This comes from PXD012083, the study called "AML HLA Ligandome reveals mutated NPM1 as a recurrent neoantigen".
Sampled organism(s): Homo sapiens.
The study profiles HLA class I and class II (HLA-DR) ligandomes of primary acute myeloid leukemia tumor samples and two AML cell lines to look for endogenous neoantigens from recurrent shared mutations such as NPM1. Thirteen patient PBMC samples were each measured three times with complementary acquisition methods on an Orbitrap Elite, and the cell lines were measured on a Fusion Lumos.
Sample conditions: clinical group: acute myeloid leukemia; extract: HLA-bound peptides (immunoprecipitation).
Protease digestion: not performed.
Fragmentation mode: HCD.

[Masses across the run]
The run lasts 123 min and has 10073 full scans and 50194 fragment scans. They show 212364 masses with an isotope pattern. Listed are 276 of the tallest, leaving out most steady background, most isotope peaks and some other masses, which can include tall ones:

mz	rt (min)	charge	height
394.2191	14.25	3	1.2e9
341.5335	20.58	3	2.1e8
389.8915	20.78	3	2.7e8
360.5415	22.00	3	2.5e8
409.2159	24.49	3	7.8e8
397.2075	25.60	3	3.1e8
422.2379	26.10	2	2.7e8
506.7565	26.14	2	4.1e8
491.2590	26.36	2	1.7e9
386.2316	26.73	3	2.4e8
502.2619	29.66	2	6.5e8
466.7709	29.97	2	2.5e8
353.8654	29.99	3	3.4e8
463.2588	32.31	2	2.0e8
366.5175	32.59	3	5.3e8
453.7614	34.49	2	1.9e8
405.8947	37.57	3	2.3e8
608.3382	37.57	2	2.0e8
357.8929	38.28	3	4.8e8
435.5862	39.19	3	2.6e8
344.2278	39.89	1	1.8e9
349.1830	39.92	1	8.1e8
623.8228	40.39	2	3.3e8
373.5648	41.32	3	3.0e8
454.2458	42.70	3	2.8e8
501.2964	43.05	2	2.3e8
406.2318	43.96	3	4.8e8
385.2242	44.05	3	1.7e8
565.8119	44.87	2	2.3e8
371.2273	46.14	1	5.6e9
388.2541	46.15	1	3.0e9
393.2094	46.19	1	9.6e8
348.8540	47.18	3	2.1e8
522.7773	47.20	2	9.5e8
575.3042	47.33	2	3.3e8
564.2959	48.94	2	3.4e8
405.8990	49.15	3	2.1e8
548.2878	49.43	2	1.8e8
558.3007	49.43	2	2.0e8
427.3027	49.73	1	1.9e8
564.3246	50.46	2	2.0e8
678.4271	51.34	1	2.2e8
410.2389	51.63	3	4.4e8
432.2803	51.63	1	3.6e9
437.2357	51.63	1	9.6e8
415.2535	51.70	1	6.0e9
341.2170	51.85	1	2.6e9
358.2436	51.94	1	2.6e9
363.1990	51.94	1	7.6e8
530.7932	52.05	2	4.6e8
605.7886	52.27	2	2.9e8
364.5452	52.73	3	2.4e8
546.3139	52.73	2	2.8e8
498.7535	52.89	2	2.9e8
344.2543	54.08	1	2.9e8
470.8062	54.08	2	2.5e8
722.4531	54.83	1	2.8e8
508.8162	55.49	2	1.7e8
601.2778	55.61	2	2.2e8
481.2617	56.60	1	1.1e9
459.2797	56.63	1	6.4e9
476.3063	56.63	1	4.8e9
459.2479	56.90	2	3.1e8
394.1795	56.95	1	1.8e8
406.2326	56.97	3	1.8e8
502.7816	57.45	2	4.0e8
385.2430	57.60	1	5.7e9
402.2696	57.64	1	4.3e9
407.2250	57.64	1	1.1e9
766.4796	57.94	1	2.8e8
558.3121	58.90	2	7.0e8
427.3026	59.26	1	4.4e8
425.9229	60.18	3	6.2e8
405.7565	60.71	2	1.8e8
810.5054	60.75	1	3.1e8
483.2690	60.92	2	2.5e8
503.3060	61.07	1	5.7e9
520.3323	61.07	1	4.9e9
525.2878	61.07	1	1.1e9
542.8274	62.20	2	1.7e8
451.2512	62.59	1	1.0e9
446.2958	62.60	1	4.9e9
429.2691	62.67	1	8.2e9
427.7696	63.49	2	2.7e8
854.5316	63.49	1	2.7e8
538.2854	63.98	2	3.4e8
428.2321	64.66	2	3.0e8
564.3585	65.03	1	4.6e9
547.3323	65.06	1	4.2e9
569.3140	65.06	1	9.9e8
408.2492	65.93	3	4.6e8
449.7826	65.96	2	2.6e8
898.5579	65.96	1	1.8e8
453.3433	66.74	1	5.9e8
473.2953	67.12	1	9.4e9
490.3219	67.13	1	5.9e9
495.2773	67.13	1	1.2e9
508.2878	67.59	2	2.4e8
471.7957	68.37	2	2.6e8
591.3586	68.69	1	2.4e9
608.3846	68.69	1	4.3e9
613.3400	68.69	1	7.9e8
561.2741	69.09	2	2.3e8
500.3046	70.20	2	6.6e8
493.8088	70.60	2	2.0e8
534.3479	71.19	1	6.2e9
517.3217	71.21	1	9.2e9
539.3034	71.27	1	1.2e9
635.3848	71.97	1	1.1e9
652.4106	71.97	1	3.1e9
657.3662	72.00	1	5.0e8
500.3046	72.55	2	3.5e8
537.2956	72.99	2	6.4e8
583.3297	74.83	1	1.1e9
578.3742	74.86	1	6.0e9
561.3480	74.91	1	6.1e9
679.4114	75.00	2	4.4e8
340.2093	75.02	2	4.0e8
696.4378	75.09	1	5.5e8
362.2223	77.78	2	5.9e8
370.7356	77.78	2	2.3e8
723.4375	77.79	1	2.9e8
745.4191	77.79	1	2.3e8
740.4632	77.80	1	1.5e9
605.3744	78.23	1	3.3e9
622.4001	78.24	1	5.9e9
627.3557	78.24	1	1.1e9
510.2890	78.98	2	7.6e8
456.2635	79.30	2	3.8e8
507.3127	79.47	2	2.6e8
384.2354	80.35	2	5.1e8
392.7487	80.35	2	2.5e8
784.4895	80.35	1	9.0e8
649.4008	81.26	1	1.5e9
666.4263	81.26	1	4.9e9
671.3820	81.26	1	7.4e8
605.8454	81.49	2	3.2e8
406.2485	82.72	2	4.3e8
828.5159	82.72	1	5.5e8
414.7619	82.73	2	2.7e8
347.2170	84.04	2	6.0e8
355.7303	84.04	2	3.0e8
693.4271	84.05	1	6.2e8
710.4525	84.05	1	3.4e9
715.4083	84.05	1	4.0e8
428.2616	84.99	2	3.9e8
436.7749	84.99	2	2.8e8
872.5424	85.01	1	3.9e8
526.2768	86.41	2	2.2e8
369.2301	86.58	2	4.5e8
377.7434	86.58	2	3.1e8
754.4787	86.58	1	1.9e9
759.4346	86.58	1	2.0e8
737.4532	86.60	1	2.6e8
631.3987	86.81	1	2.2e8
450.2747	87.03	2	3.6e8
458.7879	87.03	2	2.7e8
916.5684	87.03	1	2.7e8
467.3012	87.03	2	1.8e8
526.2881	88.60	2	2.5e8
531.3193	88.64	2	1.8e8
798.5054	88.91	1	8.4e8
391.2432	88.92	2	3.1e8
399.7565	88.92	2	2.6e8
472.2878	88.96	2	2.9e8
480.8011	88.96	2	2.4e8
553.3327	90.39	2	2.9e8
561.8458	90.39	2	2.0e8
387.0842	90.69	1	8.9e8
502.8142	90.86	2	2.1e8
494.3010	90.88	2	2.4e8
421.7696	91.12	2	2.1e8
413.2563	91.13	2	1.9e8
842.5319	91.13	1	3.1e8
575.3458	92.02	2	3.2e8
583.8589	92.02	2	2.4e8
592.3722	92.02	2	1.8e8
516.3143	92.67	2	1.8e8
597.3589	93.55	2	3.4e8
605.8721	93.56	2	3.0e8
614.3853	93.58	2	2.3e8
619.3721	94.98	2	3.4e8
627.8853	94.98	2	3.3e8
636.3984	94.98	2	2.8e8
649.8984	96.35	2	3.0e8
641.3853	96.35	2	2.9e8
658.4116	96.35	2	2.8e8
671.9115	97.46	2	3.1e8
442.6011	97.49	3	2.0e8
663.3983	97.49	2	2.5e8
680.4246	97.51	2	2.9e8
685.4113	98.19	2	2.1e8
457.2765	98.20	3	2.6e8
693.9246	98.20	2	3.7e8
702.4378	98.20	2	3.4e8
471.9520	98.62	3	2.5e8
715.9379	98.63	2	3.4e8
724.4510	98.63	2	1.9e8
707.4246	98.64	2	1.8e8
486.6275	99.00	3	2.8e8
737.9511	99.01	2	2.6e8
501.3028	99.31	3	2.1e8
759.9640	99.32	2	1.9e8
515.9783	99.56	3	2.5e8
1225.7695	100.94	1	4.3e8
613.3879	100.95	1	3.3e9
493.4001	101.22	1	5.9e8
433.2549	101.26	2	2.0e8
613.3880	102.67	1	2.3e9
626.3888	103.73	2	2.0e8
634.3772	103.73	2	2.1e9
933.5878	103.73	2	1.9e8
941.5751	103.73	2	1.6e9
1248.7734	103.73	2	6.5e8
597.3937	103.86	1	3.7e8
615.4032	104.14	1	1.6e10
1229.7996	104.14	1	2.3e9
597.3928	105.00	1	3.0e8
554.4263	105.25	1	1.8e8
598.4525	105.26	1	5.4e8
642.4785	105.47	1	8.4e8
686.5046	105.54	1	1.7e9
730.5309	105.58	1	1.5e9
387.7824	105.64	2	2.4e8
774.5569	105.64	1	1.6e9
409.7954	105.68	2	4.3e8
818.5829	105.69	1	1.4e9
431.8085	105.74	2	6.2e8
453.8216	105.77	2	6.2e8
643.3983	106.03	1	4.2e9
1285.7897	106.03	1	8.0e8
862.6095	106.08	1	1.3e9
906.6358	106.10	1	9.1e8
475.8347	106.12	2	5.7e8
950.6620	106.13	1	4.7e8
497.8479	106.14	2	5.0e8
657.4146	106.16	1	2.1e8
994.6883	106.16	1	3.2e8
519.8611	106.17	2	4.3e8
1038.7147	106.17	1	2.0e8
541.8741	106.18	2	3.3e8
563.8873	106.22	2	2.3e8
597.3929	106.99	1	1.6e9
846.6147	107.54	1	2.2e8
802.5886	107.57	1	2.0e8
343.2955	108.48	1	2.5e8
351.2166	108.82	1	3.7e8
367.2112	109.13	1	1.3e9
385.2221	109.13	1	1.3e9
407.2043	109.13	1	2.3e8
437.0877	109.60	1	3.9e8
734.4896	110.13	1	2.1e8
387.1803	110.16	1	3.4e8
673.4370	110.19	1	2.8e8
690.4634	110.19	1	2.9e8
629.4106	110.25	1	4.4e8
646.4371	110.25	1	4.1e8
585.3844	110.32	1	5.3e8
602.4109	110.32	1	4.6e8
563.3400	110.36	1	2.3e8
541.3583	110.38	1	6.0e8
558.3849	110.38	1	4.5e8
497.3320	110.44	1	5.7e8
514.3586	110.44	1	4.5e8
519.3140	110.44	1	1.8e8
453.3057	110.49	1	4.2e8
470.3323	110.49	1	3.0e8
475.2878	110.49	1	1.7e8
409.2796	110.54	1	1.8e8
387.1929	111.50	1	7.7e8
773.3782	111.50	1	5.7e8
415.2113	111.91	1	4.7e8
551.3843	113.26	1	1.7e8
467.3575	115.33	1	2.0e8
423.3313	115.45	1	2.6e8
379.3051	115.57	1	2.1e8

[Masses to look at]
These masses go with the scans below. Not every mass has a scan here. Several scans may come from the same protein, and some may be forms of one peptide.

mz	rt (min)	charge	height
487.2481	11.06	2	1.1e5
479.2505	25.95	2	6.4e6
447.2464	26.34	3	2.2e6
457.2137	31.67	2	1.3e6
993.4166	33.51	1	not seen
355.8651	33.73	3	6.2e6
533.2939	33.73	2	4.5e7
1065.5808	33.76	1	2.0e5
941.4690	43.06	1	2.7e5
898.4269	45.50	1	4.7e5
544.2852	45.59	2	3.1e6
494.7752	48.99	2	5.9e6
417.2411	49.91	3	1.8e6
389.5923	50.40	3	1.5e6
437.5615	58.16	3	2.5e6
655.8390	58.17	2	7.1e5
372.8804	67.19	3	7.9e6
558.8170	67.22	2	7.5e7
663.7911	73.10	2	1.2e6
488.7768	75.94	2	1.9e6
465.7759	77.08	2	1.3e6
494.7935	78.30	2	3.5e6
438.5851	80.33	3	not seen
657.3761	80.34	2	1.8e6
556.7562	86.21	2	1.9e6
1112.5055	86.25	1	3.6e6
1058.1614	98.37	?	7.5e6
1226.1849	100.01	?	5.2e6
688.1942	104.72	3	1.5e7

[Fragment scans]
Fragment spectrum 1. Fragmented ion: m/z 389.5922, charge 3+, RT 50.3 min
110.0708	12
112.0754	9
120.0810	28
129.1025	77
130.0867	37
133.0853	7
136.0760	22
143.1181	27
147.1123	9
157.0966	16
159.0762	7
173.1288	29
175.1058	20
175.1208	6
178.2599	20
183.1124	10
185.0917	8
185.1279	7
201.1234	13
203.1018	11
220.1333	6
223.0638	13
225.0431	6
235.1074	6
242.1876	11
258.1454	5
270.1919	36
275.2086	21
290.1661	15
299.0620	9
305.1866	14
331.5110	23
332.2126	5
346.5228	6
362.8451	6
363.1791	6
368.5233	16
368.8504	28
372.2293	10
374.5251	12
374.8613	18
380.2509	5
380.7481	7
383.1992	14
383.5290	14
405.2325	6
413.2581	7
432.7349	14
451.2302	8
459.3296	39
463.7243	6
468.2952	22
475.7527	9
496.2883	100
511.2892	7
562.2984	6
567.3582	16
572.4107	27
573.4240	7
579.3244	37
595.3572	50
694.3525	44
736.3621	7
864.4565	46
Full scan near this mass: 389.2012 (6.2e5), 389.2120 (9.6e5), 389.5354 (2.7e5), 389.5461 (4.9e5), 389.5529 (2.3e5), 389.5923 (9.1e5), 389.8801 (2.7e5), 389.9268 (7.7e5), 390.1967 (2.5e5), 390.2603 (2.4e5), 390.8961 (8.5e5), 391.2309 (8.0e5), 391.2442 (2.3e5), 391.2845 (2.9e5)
Peak assignments: 147.1123 = y_1; 275.2086 = y_2; 459.3296 = y_4; 572.4107 = y_5; 270.1919 = b_2; 496.2883 = b_4; 595.3572 = b_5; 129.1025 = y_1-H2O; 130.0867 = y_1-NH3; 175.1208 = b_3-H2O(2+); 468.2952 = a_4; 567.3582 = a_5
Peptide matches: {"RLPEVIALKK": "99%"}
Protein: Serine palmitoyltransferase 2 (SPTLC2, O15270)

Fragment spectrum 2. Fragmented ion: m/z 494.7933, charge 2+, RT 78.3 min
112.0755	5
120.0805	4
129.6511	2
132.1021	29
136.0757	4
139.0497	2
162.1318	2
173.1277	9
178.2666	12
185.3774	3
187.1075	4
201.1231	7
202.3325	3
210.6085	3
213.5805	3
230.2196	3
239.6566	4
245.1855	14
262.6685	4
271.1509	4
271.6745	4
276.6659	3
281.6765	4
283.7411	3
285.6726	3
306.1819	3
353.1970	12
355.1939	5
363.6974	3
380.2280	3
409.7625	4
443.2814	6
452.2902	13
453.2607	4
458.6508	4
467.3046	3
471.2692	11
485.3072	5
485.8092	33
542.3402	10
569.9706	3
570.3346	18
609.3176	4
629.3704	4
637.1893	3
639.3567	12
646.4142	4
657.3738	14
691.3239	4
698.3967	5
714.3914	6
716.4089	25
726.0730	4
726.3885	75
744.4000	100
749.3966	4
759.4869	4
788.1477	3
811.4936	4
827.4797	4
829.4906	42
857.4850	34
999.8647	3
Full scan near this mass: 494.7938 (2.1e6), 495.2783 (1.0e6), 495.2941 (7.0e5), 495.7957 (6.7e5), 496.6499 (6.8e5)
Peak assignments: 132.1021 = y_1; 245.1855 = y_2; 271.1509 = b_2; 471.2692 = b_4; 570.3346 = b_5; 285.6726 = b_5(2+); 657.3738 = b_6; 744.4000 = b_7; 857.4850 = b_8; 453.2607 = b_4-H2O; 276.6659 = b_5-H2O(2+); 639.3567 = b_6-H2O; 726.3885 = b_7-H2O; 363.6974 = b_7-H2O(2+); 542.3402 = a_5; 629.3704 = a_6; 716.4089 = a_7; 829.4906 = a_8; 173.1277 = internal-LS-CO; 187.1075 = internal-SV; 201.1231 = internal-LS
Peptide matches: {"NRLSVSSLL": "99%"}
Protein: E3 ubiquitin-protein ligase HECTD1 (HECTD1, Q9ULT8)

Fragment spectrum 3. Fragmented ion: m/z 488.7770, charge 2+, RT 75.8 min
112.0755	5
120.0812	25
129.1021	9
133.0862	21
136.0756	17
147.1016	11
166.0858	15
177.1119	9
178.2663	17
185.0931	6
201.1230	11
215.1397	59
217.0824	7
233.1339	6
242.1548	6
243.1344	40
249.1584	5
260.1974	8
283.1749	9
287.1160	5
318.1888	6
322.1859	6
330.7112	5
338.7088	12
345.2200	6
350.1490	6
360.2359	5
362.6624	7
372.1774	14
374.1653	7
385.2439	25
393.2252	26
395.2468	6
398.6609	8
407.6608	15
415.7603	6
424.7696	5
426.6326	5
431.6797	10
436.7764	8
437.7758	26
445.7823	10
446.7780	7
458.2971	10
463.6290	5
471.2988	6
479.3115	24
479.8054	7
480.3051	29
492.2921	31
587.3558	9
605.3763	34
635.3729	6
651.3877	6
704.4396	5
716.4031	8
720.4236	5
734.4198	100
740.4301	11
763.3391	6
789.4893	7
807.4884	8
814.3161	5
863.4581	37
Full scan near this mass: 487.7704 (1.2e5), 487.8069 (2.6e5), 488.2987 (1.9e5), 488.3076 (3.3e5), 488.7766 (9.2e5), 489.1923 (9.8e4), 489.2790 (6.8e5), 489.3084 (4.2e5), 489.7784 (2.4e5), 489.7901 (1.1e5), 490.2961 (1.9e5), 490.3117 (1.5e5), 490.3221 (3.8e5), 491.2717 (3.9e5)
Peak assignments: 166.0858 = y_1; 322.1859 = y_2; 393.2252 = y_3; 492.2921 = y_4; 605.3763 = y_5; 734.4198 = y_6; 863.4581 = y_7; 243.1344 = b_2; 372.1774 = b_3; 716.4031 = y_6-H2O; 215.1397 = a_2; 120.0812 = imm F
Peptide matches: {"LEELVARF": "99%"}
Protein: Serine palmitoyltransferase 2 (SPTLC2, O15270)

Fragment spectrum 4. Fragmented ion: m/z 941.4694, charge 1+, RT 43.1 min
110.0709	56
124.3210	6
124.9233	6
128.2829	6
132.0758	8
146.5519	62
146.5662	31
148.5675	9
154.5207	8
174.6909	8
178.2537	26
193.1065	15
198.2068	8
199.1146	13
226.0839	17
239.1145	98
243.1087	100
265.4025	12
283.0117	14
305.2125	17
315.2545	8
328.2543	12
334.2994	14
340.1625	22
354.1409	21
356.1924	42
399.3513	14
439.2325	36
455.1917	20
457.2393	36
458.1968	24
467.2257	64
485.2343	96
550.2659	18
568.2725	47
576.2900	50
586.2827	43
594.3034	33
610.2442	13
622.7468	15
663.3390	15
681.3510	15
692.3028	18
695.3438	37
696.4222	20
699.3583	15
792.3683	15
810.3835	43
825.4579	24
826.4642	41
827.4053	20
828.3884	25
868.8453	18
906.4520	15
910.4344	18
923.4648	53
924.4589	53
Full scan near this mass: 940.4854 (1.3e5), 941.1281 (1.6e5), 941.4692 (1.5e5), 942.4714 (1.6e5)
Peak assignments: 485.2343 = y_4; 586.2827 = y_5; 243.1087 = b_2; 356.1924 = b_3; 457.2393 = b_4; 594.3034 = b_5; 695.3438 = b_6; 467.2257 = y_4-H2O; 568.2725 = y_5-H2O; 681.3510 = y_6-H2O; 439.2325 = b_4-H2O; 576.2900 = b_5-H2O; 792.3683 = b_7-H2O; 923.4648 = precursor-H2O; 239.1145 = internal-TH; 340.1625 = internal-THT; 354.1409 = internal-HTD; 110.0709 = imm H
Peptide matches: {"NQLTHTDL": "99%"}
Protein: Dual specificity protein kinase CLK3 (CLK3, P49761)

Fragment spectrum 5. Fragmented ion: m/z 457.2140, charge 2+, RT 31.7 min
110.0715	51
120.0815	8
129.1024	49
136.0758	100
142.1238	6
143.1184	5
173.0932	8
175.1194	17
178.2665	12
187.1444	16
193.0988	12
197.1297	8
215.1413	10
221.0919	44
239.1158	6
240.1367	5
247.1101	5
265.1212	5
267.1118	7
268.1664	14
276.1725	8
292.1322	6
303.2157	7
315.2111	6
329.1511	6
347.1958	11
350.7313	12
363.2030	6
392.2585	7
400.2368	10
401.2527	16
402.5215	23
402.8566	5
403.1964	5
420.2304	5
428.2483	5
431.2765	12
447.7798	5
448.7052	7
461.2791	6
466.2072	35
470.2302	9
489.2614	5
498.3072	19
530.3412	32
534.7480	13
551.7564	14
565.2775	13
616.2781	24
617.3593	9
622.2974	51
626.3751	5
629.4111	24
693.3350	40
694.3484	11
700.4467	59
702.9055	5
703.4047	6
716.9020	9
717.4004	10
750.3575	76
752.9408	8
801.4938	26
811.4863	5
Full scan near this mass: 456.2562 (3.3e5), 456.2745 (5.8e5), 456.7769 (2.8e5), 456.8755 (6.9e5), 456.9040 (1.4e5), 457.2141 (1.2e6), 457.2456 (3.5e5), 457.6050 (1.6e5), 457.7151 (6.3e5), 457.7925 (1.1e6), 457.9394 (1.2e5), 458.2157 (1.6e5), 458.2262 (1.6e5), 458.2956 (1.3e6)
Peak assignments: 175.1194 = y_1; 363.2030 = y_3; 466.2072 = y_4; 565.2775 = y_5; 622.2974 = y_6; 693.3350 = y_7; 750.3575 = y_8; 221.0919 = b_2; 292.1322 = b_3; 193.0988 = a_2; 448.7052 = precursor-NH3(2+); 136.0758 = imm Y
Peptide matches: {"YGAGVCSTR": "99%"}
Protein: Serine palmitoyltransferase 2 (SPTLC2, O15270)

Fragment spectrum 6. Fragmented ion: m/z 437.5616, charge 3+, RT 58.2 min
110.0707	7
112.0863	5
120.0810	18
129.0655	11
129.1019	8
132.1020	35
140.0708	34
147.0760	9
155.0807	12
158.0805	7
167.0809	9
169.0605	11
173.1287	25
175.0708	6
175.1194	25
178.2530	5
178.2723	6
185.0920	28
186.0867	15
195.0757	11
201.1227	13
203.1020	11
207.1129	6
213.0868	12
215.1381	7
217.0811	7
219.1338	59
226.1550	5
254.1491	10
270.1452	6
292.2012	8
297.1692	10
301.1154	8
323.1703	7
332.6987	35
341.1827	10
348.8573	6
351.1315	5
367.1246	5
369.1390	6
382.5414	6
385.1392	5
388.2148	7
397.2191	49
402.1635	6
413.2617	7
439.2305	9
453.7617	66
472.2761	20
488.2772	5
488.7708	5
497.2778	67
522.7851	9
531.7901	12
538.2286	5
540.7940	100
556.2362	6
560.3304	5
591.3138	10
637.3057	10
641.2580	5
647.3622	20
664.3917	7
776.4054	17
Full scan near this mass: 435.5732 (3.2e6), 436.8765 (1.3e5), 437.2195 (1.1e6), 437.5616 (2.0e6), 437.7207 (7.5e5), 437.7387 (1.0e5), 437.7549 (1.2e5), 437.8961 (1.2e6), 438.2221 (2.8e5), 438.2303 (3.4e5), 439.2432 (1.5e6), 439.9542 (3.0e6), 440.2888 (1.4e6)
Peak assignments: 175.1194 = y_1; 664.3917 = y_5; 332.6987 = y_5(2+); 397.2191 = y_6(2+); 453.7617 = y_7(2+); 497.2778 = y_8(2+); 540.7940 = y_9(2+); 591.3138 = y_10(2+); 413.2617 = y_3-NH3; 560.3304 = y_4-NH3; 647.3622 = y_5-NH3; 776.4054 = y_6-NH3; 388.2148 = y_6-H2O(2+); 488.2772 = y_8-H2O(2+); 531.7901 = y_9-H2O(2+); 213.0868 = b_2-H2O; 203.1020 = a_2; 147.0760 = internal-SS-CO; 173.1287 = internal-SL-CO; 175.0708 = internal-SS; 201.1227 = internal-SL; 217.0811 = internal-ES; 112.0863 = imm R-NH3; 120.0810 = imm F
Peptide matches: {"ETSSLESFVRR": "99%"}
Protein: E3 ubiquitin-protein ligase HECTD1 (HECTD1, Q9ULT8)

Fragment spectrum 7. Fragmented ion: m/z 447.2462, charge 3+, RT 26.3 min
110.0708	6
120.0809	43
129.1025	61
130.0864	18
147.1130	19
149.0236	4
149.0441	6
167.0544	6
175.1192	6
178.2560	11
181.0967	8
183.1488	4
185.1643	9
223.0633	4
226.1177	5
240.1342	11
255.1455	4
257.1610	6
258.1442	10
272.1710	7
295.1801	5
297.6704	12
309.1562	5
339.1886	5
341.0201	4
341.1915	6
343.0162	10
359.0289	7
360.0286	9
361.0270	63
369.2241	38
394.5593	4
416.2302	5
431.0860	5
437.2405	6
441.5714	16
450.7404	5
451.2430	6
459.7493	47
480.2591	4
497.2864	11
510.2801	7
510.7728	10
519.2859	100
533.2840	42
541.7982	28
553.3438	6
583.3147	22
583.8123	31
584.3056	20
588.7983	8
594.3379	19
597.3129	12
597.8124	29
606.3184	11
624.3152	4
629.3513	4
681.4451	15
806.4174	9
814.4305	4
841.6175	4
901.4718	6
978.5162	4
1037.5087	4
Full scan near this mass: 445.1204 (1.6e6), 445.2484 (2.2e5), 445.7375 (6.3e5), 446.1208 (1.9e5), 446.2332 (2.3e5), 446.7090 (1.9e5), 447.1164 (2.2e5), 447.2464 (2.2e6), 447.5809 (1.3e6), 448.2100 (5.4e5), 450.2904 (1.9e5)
Peak assignments: 147.1130 = y_1; 295.1801 = b_4(2+); 416.2302 = b_8(2+); 459.7493 = b_9(2+); 533.2840 = b_10(2+); 597.3129 = b_11(2+); 129.1025 = y_1-H2O; 130.0864 = y_1-NH3; 257.1610 = y_2-H2O; 258.1442 = y_2-NH3; 583.3147 = y_11-H2O(2+); 629.3513 = b_5-NH3; 814.4305 = b_8-NH3; 901.4718 = b_9-NH3; 450.7404 = b_9-H2O(2+); 588.7983 = b_11-NH3(2+); 441.5714 = precursor-NH3(3+); 120.0809 = imm F; 583.8123 = y_11-H2O(2+) iso1
Peptide matches: {"RIYRGAGGSFQK": "90%"}
Protein: Secretory carrier-associated membrane protein 4 (SCAMP4, Q969E2)

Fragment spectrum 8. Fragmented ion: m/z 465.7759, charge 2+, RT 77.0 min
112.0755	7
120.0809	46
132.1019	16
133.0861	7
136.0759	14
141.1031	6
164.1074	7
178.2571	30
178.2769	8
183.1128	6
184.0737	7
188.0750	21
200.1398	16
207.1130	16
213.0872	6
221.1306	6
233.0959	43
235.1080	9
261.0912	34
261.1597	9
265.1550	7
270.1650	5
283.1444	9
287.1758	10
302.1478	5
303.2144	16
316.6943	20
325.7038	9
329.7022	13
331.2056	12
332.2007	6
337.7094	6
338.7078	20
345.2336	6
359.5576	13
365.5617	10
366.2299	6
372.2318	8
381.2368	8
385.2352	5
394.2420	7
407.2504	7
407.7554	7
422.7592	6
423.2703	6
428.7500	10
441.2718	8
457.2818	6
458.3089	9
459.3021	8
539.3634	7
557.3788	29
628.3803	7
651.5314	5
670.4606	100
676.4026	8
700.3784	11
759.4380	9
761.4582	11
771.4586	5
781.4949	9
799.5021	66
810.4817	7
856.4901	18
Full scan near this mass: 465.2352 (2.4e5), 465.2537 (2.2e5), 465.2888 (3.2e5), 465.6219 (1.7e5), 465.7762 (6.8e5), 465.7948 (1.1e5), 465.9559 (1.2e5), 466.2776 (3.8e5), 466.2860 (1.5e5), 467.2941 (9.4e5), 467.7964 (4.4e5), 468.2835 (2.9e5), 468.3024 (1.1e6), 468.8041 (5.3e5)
Peak assignments: 132.1019 = y_1; 458.3089 = y_4; 557.3788 = y_5; 670.4606 = y_6; 799.5021 = y_7; 261.0912 = b_2; 700.3784 = b_6; 781.4949 = y_7-H2O; 233.0959 = a_2
Peptide matches: {"MELVRAVL": "98%"}
Protein: Protein-tyrosine kinase 2-beta (PTK2B, Q14289)

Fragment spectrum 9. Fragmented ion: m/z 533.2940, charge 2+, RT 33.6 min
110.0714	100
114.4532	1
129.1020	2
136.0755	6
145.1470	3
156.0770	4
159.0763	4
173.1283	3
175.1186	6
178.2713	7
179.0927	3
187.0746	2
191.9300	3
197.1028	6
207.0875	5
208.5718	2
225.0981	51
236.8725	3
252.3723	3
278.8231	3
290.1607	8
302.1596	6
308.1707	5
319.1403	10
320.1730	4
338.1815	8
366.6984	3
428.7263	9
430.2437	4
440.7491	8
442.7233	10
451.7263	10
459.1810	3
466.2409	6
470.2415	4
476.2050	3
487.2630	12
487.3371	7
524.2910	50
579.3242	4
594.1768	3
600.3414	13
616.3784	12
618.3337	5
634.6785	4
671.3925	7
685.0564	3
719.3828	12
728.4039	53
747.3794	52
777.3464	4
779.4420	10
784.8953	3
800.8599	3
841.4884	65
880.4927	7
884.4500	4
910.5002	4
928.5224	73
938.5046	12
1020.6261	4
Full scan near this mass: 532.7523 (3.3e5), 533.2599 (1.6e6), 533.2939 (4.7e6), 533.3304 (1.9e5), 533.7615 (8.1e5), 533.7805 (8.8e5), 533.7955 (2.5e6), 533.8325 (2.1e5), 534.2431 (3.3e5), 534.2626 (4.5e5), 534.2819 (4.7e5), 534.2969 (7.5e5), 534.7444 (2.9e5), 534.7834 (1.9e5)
Peak assignments: 175.1186 = y_1; 430.2437 = y_4; 487.2630 = y_5; 600.3414 = y_6; 728.4039 = y_8; 841.4884 = y_9; 928.5224 = y_10; 225.0981 = b_2; 338.1815 = b_3; 466.2409 = b_5; 579.3242 = b_6; 910.5002 = y_10-H2O; 207.0875 = b_2-H2O; 320.1730 = b_3-H2O; 618.3337 = b_7-H2O; 197.1028 = a_2; 524.2910 = precursor-H2O(2+); 159.0763 = internal-TG; 110.0714 = imm H
Peptide matches: {"HSIGALGPTGR": "99%"}
Protein: Serine palmitoyltransferase 2 (SPTLC2, O15270)

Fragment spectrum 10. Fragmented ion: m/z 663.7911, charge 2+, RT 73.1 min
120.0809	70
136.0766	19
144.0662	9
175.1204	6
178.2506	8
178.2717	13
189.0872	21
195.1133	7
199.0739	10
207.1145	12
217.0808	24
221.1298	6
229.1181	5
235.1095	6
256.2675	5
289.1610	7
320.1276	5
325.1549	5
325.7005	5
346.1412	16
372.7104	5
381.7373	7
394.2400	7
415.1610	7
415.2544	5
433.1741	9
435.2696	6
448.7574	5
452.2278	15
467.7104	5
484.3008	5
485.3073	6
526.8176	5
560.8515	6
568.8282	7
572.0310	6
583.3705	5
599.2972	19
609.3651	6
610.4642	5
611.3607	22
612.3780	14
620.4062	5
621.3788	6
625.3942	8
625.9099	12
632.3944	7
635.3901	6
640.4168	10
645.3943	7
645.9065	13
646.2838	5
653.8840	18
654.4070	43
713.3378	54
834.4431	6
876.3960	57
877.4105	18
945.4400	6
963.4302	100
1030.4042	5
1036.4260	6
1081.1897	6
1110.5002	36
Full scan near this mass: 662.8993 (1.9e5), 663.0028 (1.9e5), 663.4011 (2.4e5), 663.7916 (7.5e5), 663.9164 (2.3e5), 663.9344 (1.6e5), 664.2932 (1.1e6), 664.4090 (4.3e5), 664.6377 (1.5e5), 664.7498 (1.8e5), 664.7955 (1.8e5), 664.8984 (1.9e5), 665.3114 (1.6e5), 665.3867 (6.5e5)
Peak assignments: 175.1204 = y_1; 289.1610 = y_2; 452.2278 = y_3; 599.2972 = y_4; 713.3378 = y_5; 876.3960 = y_6; 963.4302 = y_7; 1110.5002 = y_8; 217.0808 = b_2; 945.4400 = y_7-H2O; 199.0739 = b_2-H2O; 346.1412 = b_3-H2O; 433.1741 = b_4-H2O; 189.0872 = a_2; 207.1145 = internal-FS-CO; 235.1095 = internal-FS; 120.0809 = imm F; 136.0766 = imm Y
Peptide matches: {"DTFSYNFYNR": "99%"}
Protein: DNA dC->dU-editing enzyme APOBEC-3G (APOBEC3G, Q9HC16) (or a close relative)

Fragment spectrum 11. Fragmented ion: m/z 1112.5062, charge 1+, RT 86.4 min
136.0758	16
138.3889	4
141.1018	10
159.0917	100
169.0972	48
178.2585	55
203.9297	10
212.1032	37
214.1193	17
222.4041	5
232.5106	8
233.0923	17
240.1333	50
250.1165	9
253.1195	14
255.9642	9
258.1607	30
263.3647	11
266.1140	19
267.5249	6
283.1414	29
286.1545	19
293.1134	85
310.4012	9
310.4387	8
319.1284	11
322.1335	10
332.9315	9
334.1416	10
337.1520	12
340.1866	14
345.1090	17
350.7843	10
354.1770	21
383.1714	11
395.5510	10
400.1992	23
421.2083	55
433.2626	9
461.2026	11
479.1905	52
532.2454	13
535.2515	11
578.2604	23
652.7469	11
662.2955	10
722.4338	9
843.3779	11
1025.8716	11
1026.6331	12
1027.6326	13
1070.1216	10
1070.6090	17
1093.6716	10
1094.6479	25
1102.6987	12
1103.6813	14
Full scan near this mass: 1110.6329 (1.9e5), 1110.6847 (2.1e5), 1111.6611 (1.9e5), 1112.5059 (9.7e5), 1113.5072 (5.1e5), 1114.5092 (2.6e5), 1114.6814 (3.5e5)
Peak assignments: 253.1195 = y_2; 421.2083 = y_4; 535.2515 = y_5; 293.1134 = b_2; 479.1905 = b_3; 578.2604 = b_4; 240.1333 = internal-PAA; 283.1414 = internal-NPA; 354.1770 = internal-NPAA; 400.1992 = internal-WVN; 136.0758 = imm Y; 159.0917 = imm W
Peptide matches: {"YEWVNPAAY": "99%"}
Protein: E3 ubiquitin-protein ligase HECTD1 (HECTD1, Q9ULT8)

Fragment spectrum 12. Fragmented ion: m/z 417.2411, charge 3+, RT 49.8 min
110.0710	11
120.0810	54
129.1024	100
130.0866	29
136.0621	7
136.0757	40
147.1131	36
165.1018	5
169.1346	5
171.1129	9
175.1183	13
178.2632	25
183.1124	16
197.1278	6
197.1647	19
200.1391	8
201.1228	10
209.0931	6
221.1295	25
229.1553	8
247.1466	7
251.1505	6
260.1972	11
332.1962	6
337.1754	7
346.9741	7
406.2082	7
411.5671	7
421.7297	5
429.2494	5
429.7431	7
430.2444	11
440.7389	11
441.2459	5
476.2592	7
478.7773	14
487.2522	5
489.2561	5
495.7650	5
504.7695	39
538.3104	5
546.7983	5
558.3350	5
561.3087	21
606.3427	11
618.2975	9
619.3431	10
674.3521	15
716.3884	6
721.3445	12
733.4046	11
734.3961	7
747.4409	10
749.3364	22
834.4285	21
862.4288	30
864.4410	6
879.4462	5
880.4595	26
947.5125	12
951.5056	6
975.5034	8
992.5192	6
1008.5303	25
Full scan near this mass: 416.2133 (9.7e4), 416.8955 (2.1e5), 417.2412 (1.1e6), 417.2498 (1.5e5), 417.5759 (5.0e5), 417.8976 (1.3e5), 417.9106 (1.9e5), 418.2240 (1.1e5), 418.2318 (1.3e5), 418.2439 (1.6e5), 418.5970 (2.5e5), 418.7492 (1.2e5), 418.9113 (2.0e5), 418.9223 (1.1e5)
Peak assignments: 147.1131 = y_1; 260.1972 = y_2; 733.4046 = y_6; 440.7389 = y_7(2+); 951.5056 = y_8; 476.2592 = y_8(2+); 1008.5303 = y_9; 504.7695 = y_9(2+); 561.3087 = y_10(2+); 430.2444 = b_8(2+); 495.7650 = b_9(2+); 129.1024 = y_1-H2O; 130.0866 = y_1-NH3; 421.7297 = b_8-NH3(2+); 487.2522 = b_9-NH3(2+); 411.5671 = precursor-NH3(3+); 120.0810 = imm F
Peptide matches: {"KIGAFGREMLK": "99%"}
Protein: Serine palmitoyltransferase 2 (SPTLC2, O15270)

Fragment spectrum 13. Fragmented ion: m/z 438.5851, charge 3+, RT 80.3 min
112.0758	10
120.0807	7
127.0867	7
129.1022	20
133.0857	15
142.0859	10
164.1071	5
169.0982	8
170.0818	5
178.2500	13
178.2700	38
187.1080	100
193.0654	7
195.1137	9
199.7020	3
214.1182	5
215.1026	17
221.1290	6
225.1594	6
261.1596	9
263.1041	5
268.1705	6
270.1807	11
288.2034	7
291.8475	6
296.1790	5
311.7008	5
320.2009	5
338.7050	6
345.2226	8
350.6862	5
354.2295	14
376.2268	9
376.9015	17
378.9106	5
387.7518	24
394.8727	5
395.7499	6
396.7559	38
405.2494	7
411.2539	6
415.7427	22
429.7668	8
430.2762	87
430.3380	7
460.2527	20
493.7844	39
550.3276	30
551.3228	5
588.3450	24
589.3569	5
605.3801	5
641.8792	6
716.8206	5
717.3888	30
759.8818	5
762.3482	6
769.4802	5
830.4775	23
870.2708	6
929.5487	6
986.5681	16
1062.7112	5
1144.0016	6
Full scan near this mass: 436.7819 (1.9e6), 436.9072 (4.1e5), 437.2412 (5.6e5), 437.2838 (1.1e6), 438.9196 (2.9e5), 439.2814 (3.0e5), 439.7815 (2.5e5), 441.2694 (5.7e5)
Peak assignments: 288.2034 = y_2; 460.2527 = y_4; 588.3450 = y_5; 717.3888 = y_6; 830.4775 = y_7; 415.7427 = y_7(2+); 929.5487 = y_8; 986.5681 = y_9; 493.7844 = y_9(2+); 550.3276 = y_10(2+); 215.1026 = b_2; 350.6862 = y_6-NH3(2+); 187.1080 = a_2; 270.1807 = internal-VIG
Peptide matches: {"DVIGVLEKGDRL": "99%"}
Protein: Protein-tyrosine kinase 2-beta (PTK2B, Q14289)

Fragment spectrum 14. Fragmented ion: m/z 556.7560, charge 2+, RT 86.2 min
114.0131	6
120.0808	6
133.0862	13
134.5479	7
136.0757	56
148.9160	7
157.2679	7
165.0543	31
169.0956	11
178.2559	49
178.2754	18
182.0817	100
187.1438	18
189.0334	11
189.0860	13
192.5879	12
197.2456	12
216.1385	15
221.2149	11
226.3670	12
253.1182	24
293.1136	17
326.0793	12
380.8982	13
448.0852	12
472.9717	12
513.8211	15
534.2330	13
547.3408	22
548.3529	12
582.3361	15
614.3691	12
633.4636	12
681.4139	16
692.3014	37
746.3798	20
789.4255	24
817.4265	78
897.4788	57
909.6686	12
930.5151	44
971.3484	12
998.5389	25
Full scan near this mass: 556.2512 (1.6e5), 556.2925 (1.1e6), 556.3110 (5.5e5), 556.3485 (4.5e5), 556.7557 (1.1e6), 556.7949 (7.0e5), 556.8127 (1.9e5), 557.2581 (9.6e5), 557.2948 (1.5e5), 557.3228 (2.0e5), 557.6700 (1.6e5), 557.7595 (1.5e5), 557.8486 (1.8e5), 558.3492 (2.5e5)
Peak assignments: 182.0817 = y_1; 253.1182 = y_2; 293.1136 = b_2; 692.3014 = b_5; 136.0757 = imm Y
Peptide matches: {"YEWVNPAAY": "98%"}
Protein: E3 ubiquitin-protein ligase HECTD1 (HECTD1, Q9ULT8)

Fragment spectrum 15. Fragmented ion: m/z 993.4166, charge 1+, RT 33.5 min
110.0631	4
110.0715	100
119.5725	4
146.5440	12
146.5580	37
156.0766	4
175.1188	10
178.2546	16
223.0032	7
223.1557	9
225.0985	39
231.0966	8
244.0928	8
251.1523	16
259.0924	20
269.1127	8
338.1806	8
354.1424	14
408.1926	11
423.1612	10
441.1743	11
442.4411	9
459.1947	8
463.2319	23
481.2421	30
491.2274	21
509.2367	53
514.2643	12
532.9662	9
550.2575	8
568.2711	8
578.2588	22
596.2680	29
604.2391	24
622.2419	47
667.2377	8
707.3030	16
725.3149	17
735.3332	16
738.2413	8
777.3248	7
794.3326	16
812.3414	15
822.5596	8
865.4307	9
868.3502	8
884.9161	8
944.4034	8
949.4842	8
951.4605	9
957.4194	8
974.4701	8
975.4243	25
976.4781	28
Peak assignments: 269.1127 = y_2; 622.2419 = y_5; 735.3332 = y_6; 259.0924 = b_2; 509.2367 = b_4; 596.2680 = b_5; 725.3149 = b_6; 812.3414 = b_7; 604.2391 = y_5-H2O; 491.2274 = b_4-H2O; 578.2588 = b_5-H2O; 707.3030 = b_6-H2O; 794.3326 = b_7-H2O; 231.0966 = a_2; 481.2421 = a_4; 568.2711 = a_5; 223.1557 = internal-IH-CO; 225.0985 = internal-HS; 251.1523 = internal-IH; 338.1806 = internal-IHS; 354.1424 = internal-HSE; 441.1743 = internal-HSES; 110.0715 = imm H
Peptide matches: {"EEIHSESY": "99%"}
Protein: Biorientation of chromosomes in cell division protein 1-like 1 (BOD1L1, Q8NFC6)

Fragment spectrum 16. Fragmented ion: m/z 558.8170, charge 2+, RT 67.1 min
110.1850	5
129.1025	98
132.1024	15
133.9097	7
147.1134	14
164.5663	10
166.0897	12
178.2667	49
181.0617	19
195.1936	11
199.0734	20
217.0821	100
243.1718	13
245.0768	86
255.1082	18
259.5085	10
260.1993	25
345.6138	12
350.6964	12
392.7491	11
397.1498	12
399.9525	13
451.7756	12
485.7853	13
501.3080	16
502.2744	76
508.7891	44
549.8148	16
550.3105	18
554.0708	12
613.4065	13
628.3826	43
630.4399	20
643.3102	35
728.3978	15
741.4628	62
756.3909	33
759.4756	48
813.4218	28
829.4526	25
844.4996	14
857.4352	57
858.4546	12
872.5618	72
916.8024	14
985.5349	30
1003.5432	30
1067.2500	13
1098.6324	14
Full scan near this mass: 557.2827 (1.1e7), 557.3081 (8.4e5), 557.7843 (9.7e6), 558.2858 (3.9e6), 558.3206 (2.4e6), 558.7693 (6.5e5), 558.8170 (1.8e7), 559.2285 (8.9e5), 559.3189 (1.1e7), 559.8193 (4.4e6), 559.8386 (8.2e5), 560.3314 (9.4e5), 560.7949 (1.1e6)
Peak assignments: 132.1024 = y_1; 260.1993 = y_2; 630.4399 = y_5; 759.4756 = y_6; 872.5618 = y_7; 501.3080 = y_8(2+); 245.0768 = b_2; 643.3102 = b_5; 756.3909 = b_6; 857.4352 = b_7; 985.5349 = b_8; 243.1718 = y_2-NH3; 613.4065 = y_5-NH3; 741.4628 = y_6-H2O; 217.0821 = a_2; 728.3978 = a_6; 549.8148 = precursor-H2O(2+); 550.3105 = precursor-NH3(2+)
Peptide matches: {"DELERITKL": "99%"}
Protein: E3 ubiquitin-protein ligase HECTD1 (HECTD1, Q9ULT8)

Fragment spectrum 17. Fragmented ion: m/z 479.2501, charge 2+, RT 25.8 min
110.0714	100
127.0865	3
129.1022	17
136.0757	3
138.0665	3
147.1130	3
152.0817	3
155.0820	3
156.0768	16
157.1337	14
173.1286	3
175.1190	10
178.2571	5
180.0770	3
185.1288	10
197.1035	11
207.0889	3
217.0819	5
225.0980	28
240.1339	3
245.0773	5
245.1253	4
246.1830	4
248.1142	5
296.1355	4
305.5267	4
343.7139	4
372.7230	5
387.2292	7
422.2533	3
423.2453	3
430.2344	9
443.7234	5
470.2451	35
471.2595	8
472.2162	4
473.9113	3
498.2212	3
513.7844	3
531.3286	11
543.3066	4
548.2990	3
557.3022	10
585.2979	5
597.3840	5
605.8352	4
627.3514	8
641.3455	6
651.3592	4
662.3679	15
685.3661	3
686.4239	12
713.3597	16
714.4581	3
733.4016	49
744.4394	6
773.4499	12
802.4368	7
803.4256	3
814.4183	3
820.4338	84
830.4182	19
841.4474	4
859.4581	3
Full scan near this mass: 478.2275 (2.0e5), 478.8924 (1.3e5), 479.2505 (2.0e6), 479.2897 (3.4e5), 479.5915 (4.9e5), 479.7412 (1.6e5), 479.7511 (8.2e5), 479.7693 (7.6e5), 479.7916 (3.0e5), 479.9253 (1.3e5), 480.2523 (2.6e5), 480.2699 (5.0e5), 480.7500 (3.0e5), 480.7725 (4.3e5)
Peak assignments: 175.1190 = y_1; 531.3286 = y_5; 662.3679 = y_6; 733.4016 = y_7; 820.4338 = y_8; 225.0980 = b_2; 296.1355 = b_3; 245.1253 = y_2-NH3; 207.0889 = b_2-H2O; 197.1035 = a_2; 470.2451 = precursor-H2O(2+); 110.0714 = imm H
Peptide matches: {"HSAMAVVSR": "99%"}
Protein: E3 ubiquitin-protein ligase HECTD1 (HECTD1, Q9ULT8)

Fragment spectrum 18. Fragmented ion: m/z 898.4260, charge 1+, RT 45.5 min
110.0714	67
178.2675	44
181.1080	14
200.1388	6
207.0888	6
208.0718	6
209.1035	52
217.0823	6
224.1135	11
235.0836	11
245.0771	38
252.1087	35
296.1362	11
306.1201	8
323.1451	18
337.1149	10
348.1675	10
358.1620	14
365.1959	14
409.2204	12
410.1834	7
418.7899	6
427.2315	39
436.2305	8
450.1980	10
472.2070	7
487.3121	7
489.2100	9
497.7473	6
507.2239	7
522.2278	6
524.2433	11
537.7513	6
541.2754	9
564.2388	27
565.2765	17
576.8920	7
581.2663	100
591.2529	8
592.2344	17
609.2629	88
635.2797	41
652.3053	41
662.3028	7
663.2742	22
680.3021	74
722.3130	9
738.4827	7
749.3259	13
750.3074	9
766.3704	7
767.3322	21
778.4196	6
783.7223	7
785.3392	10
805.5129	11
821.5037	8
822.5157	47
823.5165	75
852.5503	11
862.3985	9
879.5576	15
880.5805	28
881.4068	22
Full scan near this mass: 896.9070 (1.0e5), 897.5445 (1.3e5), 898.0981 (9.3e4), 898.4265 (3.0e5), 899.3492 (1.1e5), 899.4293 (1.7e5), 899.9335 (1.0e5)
Peak assignments: 427.2315 = y_4; 541.2754 = y_5; 245.0771 = b_2; 358.1620 = b_3; 472.2070 = b_4; 609.2629 = b_5; 680.3021 = b_6; 767.3322 = b_7; 409.2204 = y_4-H2O; 524.2433 = y_5-NH3; 766.3704 = y_7-NH3; 591.2529 = b_5-H2O; 592.2344 = b_5-NH3; 663.2742 = b_6-NH3; 749.3259 = b_7-H2O; 750.3074 = b_7-NH3; 217.0823 = a_2; 581.2663 = a_5; 652.3053 = a_6; 881.4068 = precursor-NH3; 296.1362 = internal-HAS; 323.1451 = internal-NHA; 365.1959 = internal-LNH; 436.2305 = internal-LNHA; 110.0714 = imm H
Peptide matches: {"DELNHASL": "95%"}
Protein: Serine palmitoyltransferase 2 (SPTLC2, O15270) (or a close relative)

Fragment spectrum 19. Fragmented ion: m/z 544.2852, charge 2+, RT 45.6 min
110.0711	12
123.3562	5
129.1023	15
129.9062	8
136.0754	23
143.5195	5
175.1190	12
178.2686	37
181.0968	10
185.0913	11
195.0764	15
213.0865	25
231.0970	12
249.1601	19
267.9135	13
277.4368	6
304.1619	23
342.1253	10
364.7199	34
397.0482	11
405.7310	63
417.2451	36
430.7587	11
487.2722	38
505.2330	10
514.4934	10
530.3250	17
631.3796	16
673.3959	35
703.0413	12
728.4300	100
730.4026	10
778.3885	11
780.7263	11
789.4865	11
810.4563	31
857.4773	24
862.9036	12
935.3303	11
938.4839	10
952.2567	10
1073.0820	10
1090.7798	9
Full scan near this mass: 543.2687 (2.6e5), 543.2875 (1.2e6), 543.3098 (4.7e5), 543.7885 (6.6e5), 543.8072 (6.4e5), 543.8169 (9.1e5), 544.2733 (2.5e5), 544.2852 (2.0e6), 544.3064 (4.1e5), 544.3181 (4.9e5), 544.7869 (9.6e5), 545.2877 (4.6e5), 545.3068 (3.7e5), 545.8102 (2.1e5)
Peak assignments: 175.1190 = y_1; 304.1619 = y_2; 417.2451 = y_3; 530.3250 = y_4; 631.3796 = y_5; 728.4300 = y_6; 364.7199 = y_6(2+); 857.4773 = y_7; 231.0970 = b_2; 213.0865 = b_2-H2O; 342.1253 = b_3-H2O
Peptide matches: {"ETEPTIIER": "99%"}
Protein: GATOR2 complex protein MIOS (MIOS, Q9NXC5)

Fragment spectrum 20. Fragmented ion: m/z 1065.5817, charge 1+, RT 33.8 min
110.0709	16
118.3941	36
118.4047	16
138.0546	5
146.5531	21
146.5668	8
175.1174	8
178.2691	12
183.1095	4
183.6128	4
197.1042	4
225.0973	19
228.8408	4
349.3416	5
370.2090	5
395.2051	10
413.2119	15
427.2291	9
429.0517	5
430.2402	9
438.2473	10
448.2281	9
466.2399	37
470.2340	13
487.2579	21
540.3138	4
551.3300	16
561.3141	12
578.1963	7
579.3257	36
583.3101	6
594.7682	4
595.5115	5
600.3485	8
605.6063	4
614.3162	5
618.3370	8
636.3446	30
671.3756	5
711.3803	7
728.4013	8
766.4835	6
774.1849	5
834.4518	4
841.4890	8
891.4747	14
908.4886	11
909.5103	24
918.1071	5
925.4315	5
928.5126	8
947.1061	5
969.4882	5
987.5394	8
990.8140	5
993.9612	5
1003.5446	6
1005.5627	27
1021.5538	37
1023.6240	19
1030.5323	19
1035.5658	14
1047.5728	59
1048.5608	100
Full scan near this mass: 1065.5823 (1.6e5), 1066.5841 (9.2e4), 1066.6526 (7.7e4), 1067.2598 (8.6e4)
Same neutral mass as scan 9, at another charge and at about the same time. Recurring here: scan 9's b_6, y_1, y_4, y_5, y_6, y_8, y_9 and y_10.
Peak assignments: 175.1174 = y_1; 430.2402 = y_4; 487.2579 = y_5; 600.3485 = y_6; 671.3756 = y_7; 728.4013 = y_8; 841.4890 = y_9; 928.5126 = y_10; 225.0973 = b_2; 395.2051 = b_4; 466.2399 = b_5; 579.3257 = b_6; 636.3446 = b_7; 834.4518 = b_9; 891.4747 = b_10; 470.2340 = y_5-NH3; 583.3101 = y_6-NH3; 711.3803 = y_8-NH3; 448.2281 = b_5-H2O; 561.3141 = b_6-H2O; 618.3370 = b_7-H2O; 197.1042 = a_2; 438.2473 = a_5; 551.3300 = a_6; 1047.5728 = precursor-H2O; 1048.5608 = precursor-NH3; 110.0709 = imm H
Peptide matches: {"HSIGALGPTGR": "99%"}
Protein: Serine palmitoyltransferase 2 (SPTLC2, O15270)

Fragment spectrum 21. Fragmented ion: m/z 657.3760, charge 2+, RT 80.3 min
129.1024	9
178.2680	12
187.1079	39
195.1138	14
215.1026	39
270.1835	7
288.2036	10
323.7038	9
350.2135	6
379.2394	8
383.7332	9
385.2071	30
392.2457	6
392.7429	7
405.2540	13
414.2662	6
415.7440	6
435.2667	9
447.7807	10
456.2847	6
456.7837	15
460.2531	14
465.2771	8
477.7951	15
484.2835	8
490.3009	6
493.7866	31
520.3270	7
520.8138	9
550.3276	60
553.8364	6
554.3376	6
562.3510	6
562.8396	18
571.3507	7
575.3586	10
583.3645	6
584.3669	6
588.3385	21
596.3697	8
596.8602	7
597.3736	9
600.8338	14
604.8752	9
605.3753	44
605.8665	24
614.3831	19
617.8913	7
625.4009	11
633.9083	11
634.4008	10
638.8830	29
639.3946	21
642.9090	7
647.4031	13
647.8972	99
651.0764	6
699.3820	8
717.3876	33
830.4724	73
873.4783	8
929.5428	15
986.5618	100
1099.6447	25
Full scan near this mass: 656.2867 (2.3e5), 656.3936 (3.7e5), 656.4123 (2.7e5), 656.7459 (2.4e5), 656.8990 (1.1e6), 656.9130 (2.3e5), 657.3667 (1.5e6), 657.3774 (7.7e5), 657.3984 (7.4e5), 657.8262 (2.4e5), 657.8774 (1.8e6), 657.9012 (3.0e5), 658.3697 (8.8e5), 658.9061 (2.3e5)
Same neutral mass as scan 13, in a different charge state and at about the same time. Recurring here: that scan's y_5, y_6, y_7, y_7(2+), y_8, y_9, y_9(2+) and y_10(2+).
Peak assignments: 288.2036 = y_2; 460.2531 = y_4; 588.3385 = y_5; 717.3876 = y_6; 830.4724 = y_7; 415.7440 = y_7(2+); 929.5428 = y_8; 465.2771 = y_8(2+); 986.5618 = y_9; 493.7866 = y_9(2+); 1099.6447 = y_10; 550.3276 = y_10(2+); 215.1026 = b_2; 385.2071 = b_4; 484.2835 = b_5; 699.3820 = y_6-H2O; 187.1079 = a_2; 456.2847 = a_5; 270.1835 = internal-VIG
Peptide matches: {"DVIGVLEKGDRL": "99%"}
Protein: Protein-tyrosine kinase 2-beta (PTK2B, Q14289)

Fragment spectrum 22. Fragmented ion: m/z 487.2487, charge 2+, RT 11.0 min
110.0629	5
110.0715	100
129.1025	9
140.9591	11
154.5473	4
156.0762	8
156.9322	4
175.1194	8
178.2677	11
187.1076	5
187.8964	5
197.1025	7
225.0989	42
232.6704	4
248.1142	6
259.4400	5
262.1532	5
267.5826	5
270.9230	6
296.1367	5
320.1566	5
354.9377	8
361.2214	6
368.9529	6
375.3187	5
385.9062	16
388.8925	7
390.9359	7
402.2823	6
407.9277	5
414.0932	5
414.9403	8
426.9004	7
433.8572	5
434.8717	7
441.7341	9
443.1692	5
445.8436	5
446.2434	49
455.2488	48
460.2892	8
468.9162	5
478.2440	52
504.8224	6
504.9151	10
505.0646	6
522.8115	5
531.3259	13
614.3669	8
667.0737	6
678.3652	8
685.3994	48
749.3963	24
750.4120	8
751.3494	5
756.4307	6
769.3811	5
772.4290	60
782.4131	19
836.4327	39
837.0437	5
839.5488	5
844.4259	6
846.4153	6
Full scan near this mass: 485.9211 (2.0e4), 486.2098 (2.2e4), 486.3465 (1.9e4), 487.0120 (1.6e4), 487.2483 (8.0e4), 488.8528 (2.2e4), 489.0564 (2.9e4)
Against scan 17, this peptide measures about 16.00 Da heavier. Recurring here: scan 17's b_2, b_3, y_1 and y_5. Moved by the same mass: that scan's y_6 to 678.3652, y_7 to 749.3963, y_8 to 836.4327.
Peak assignments: 175.1194 = y_1; 262.1532 = y_2; 361.2214 = y_3; 460.2892 = y_4; 531.3259 = y_5; 678.3652 = y_6; 749.3963 = y_7; 836.4327 = y_8; 225.0989 = b_2; 296.1367 = b_3; 443.1692 = b_4; 614.3669 = y_6-CH4SO; 685.3994 = y_7-CH4SO; 772.4290 = y_8-CH4SO; 197.1025 = a_2; 455.2488 = precursor-CH4SO(2+); 478.2440 = precursor-H2O(2+); 110.0715 = imm H
Peptide matches: {"HSAM[Oxidation]AVVSR": "99%"}
Protein: E3 ubiquitin-protein ligase HECTD1 (HECTD1, Q9ULT8)

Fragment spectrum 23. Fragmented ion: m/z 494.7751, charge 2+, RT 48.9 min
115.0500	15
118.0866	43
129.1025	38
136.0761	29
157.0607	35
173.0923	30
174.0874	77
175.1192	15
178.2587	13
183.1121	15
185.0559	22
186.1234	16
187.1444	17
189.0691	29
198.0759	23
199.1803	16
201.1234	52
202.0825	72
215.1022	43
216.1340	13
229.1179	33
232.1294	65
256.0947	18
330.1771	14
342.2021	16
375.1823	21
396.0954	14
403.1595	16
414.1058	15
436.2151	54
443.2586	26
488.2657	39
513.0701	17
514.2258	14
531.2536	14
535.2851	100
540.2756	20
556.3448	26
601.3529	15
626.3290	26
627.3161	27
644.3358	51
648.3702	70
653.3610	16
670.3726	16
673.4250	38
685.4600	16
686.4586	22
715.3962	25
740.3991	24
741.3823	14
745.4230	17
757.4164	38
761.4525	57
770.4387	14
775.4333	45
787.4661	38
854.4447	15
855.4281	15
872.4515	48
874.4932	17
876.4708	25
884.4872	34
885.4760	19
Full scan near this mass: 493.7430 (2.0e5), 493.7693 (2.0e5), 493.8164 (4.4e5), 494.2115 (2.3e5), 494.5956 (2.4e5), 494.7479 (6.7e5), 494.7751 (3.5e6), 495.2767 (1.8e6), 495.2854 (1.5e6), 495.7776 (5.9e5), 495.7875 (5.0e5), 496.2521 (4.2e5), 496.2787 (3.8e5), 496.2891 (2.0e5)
Peak assignments: 118.0866 = y_1; 232.1294 = y_2; 673.4250 = y_6; 787.4661 = y_7; 874.4932 = y_8; 202.0825 = b_2; 403.1595 = b_4; 531.2536 = b_5; 644.3358 = b_6; 757.4164 = b_7; 215.1022 = y_2-NH3; 770.4387 = y_7-NH3; 185.0559 = b_2-NH3; 514.2258 = b_5-NH3; 626.3290 = b_6-H2O; 627.3161 = b_6-NH3; 740.3991 = b_7-NH3; 854.4447 = b_8-NH3; 174.0874 = a_2; 330.1771 = internal-NSK; 443.2586 = internal-NSKI
Peptide matches: {"NSNSKILNV": "99%"}
Protein: Kinesin-like protein KIF20B (KIF20B, Q96Q89)

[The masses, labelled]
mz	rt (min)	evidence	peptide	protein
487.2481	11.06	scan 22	HSAM[Oxidation]AVVSR	HECTD1
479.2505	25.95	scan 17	HSAMAVVSR	HECTD1
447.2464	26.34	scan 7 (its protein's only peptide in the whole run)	RIYRGAGGSFQK	SCAMP4 (rests on one peptide)
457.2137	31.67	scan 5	YGAGVCSTR	SPTLC2
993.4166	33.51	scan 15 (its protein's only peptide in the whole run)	EEIHSESY	BOD1L1 (rests on one peptide)
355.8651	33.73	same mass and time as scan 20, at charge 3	HSIGALGPTGR	SPTLC2
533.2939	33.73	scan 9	HSIGALGPTGR	SPTLC2
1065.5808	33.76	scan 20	HSIGALGPTGR	SPTLC2
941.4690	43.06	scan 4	NQLTHTDL	CLK3
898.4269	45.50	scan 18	DELNHASL	SPTLC2 (or a close relative)
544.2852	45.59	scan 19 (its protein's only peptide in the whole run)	ETEPTIIER	MIOS (rests on one peptide)
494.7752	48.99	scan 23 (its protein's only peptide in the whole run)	NSNSKILNV	KIF20B (rests on one peptide)
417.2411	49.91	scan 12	KIGAFGREMLK	SPTLC2
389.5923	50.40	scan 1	RLPEVIALKK	SPTLC2
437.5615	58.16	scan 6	ETSSLESFVRR	HECTD1
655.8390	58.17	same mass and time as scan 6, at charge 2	ETSSLESFVRR	HECTD1
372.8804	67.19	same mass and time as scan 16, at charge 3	DELERITKL	HECTD1
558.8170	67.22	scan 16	DELERITKL	HECTD1
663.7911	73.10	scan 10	DTFSYNFYNR	APOBEC3G (or a close relative)
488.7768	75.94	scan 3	LEELVARF	SPTLC2
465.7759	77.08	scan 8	MELVRAVL	PTK2B
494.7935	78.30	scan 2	NRLSVSSLL	HECTD1
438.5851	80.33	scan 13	DVIGVLEKGDRL	PTK2B
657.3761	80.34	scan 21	DVIGVLEKGDRL	PTK2B
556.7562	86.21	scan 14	YEWVNPAAY	HECTD1
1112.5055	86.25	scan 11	YEWVNPAAY	HECTD1
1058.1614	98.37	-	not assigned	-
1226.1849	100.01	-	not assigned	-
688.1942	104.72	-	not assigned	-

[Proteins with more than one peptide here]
- Scans 1, 3, 5, 9, 12, 18 and 20: 6 peptides of Serine palmitoyltransferase 2 (SPTLC2, O15270). These scans cover residues 199-207, 219-226, 259-266, 326-335, 347-357 and 478-488 of its 562 residues. 1 of the peptides could also come from a close relative.
- Scans 2, 6, 11, 14, 16, 17 and 22: 5 peptides of E3 ubiquitin-protein ligase HECTD1 (HECTD1, Q9ULT8). These scans cover residues 164-172, 1088-1096, 1514-1522, 1541-1551 and 2236-2244 of its 2610 residues.
- Scans 8, 13 and 21: 2 peptides of Protein-tyrosine kinase 2-beta (PTK2B, Q14289). These scans cover residues 633-644 and 885-892 of its 1009 residues.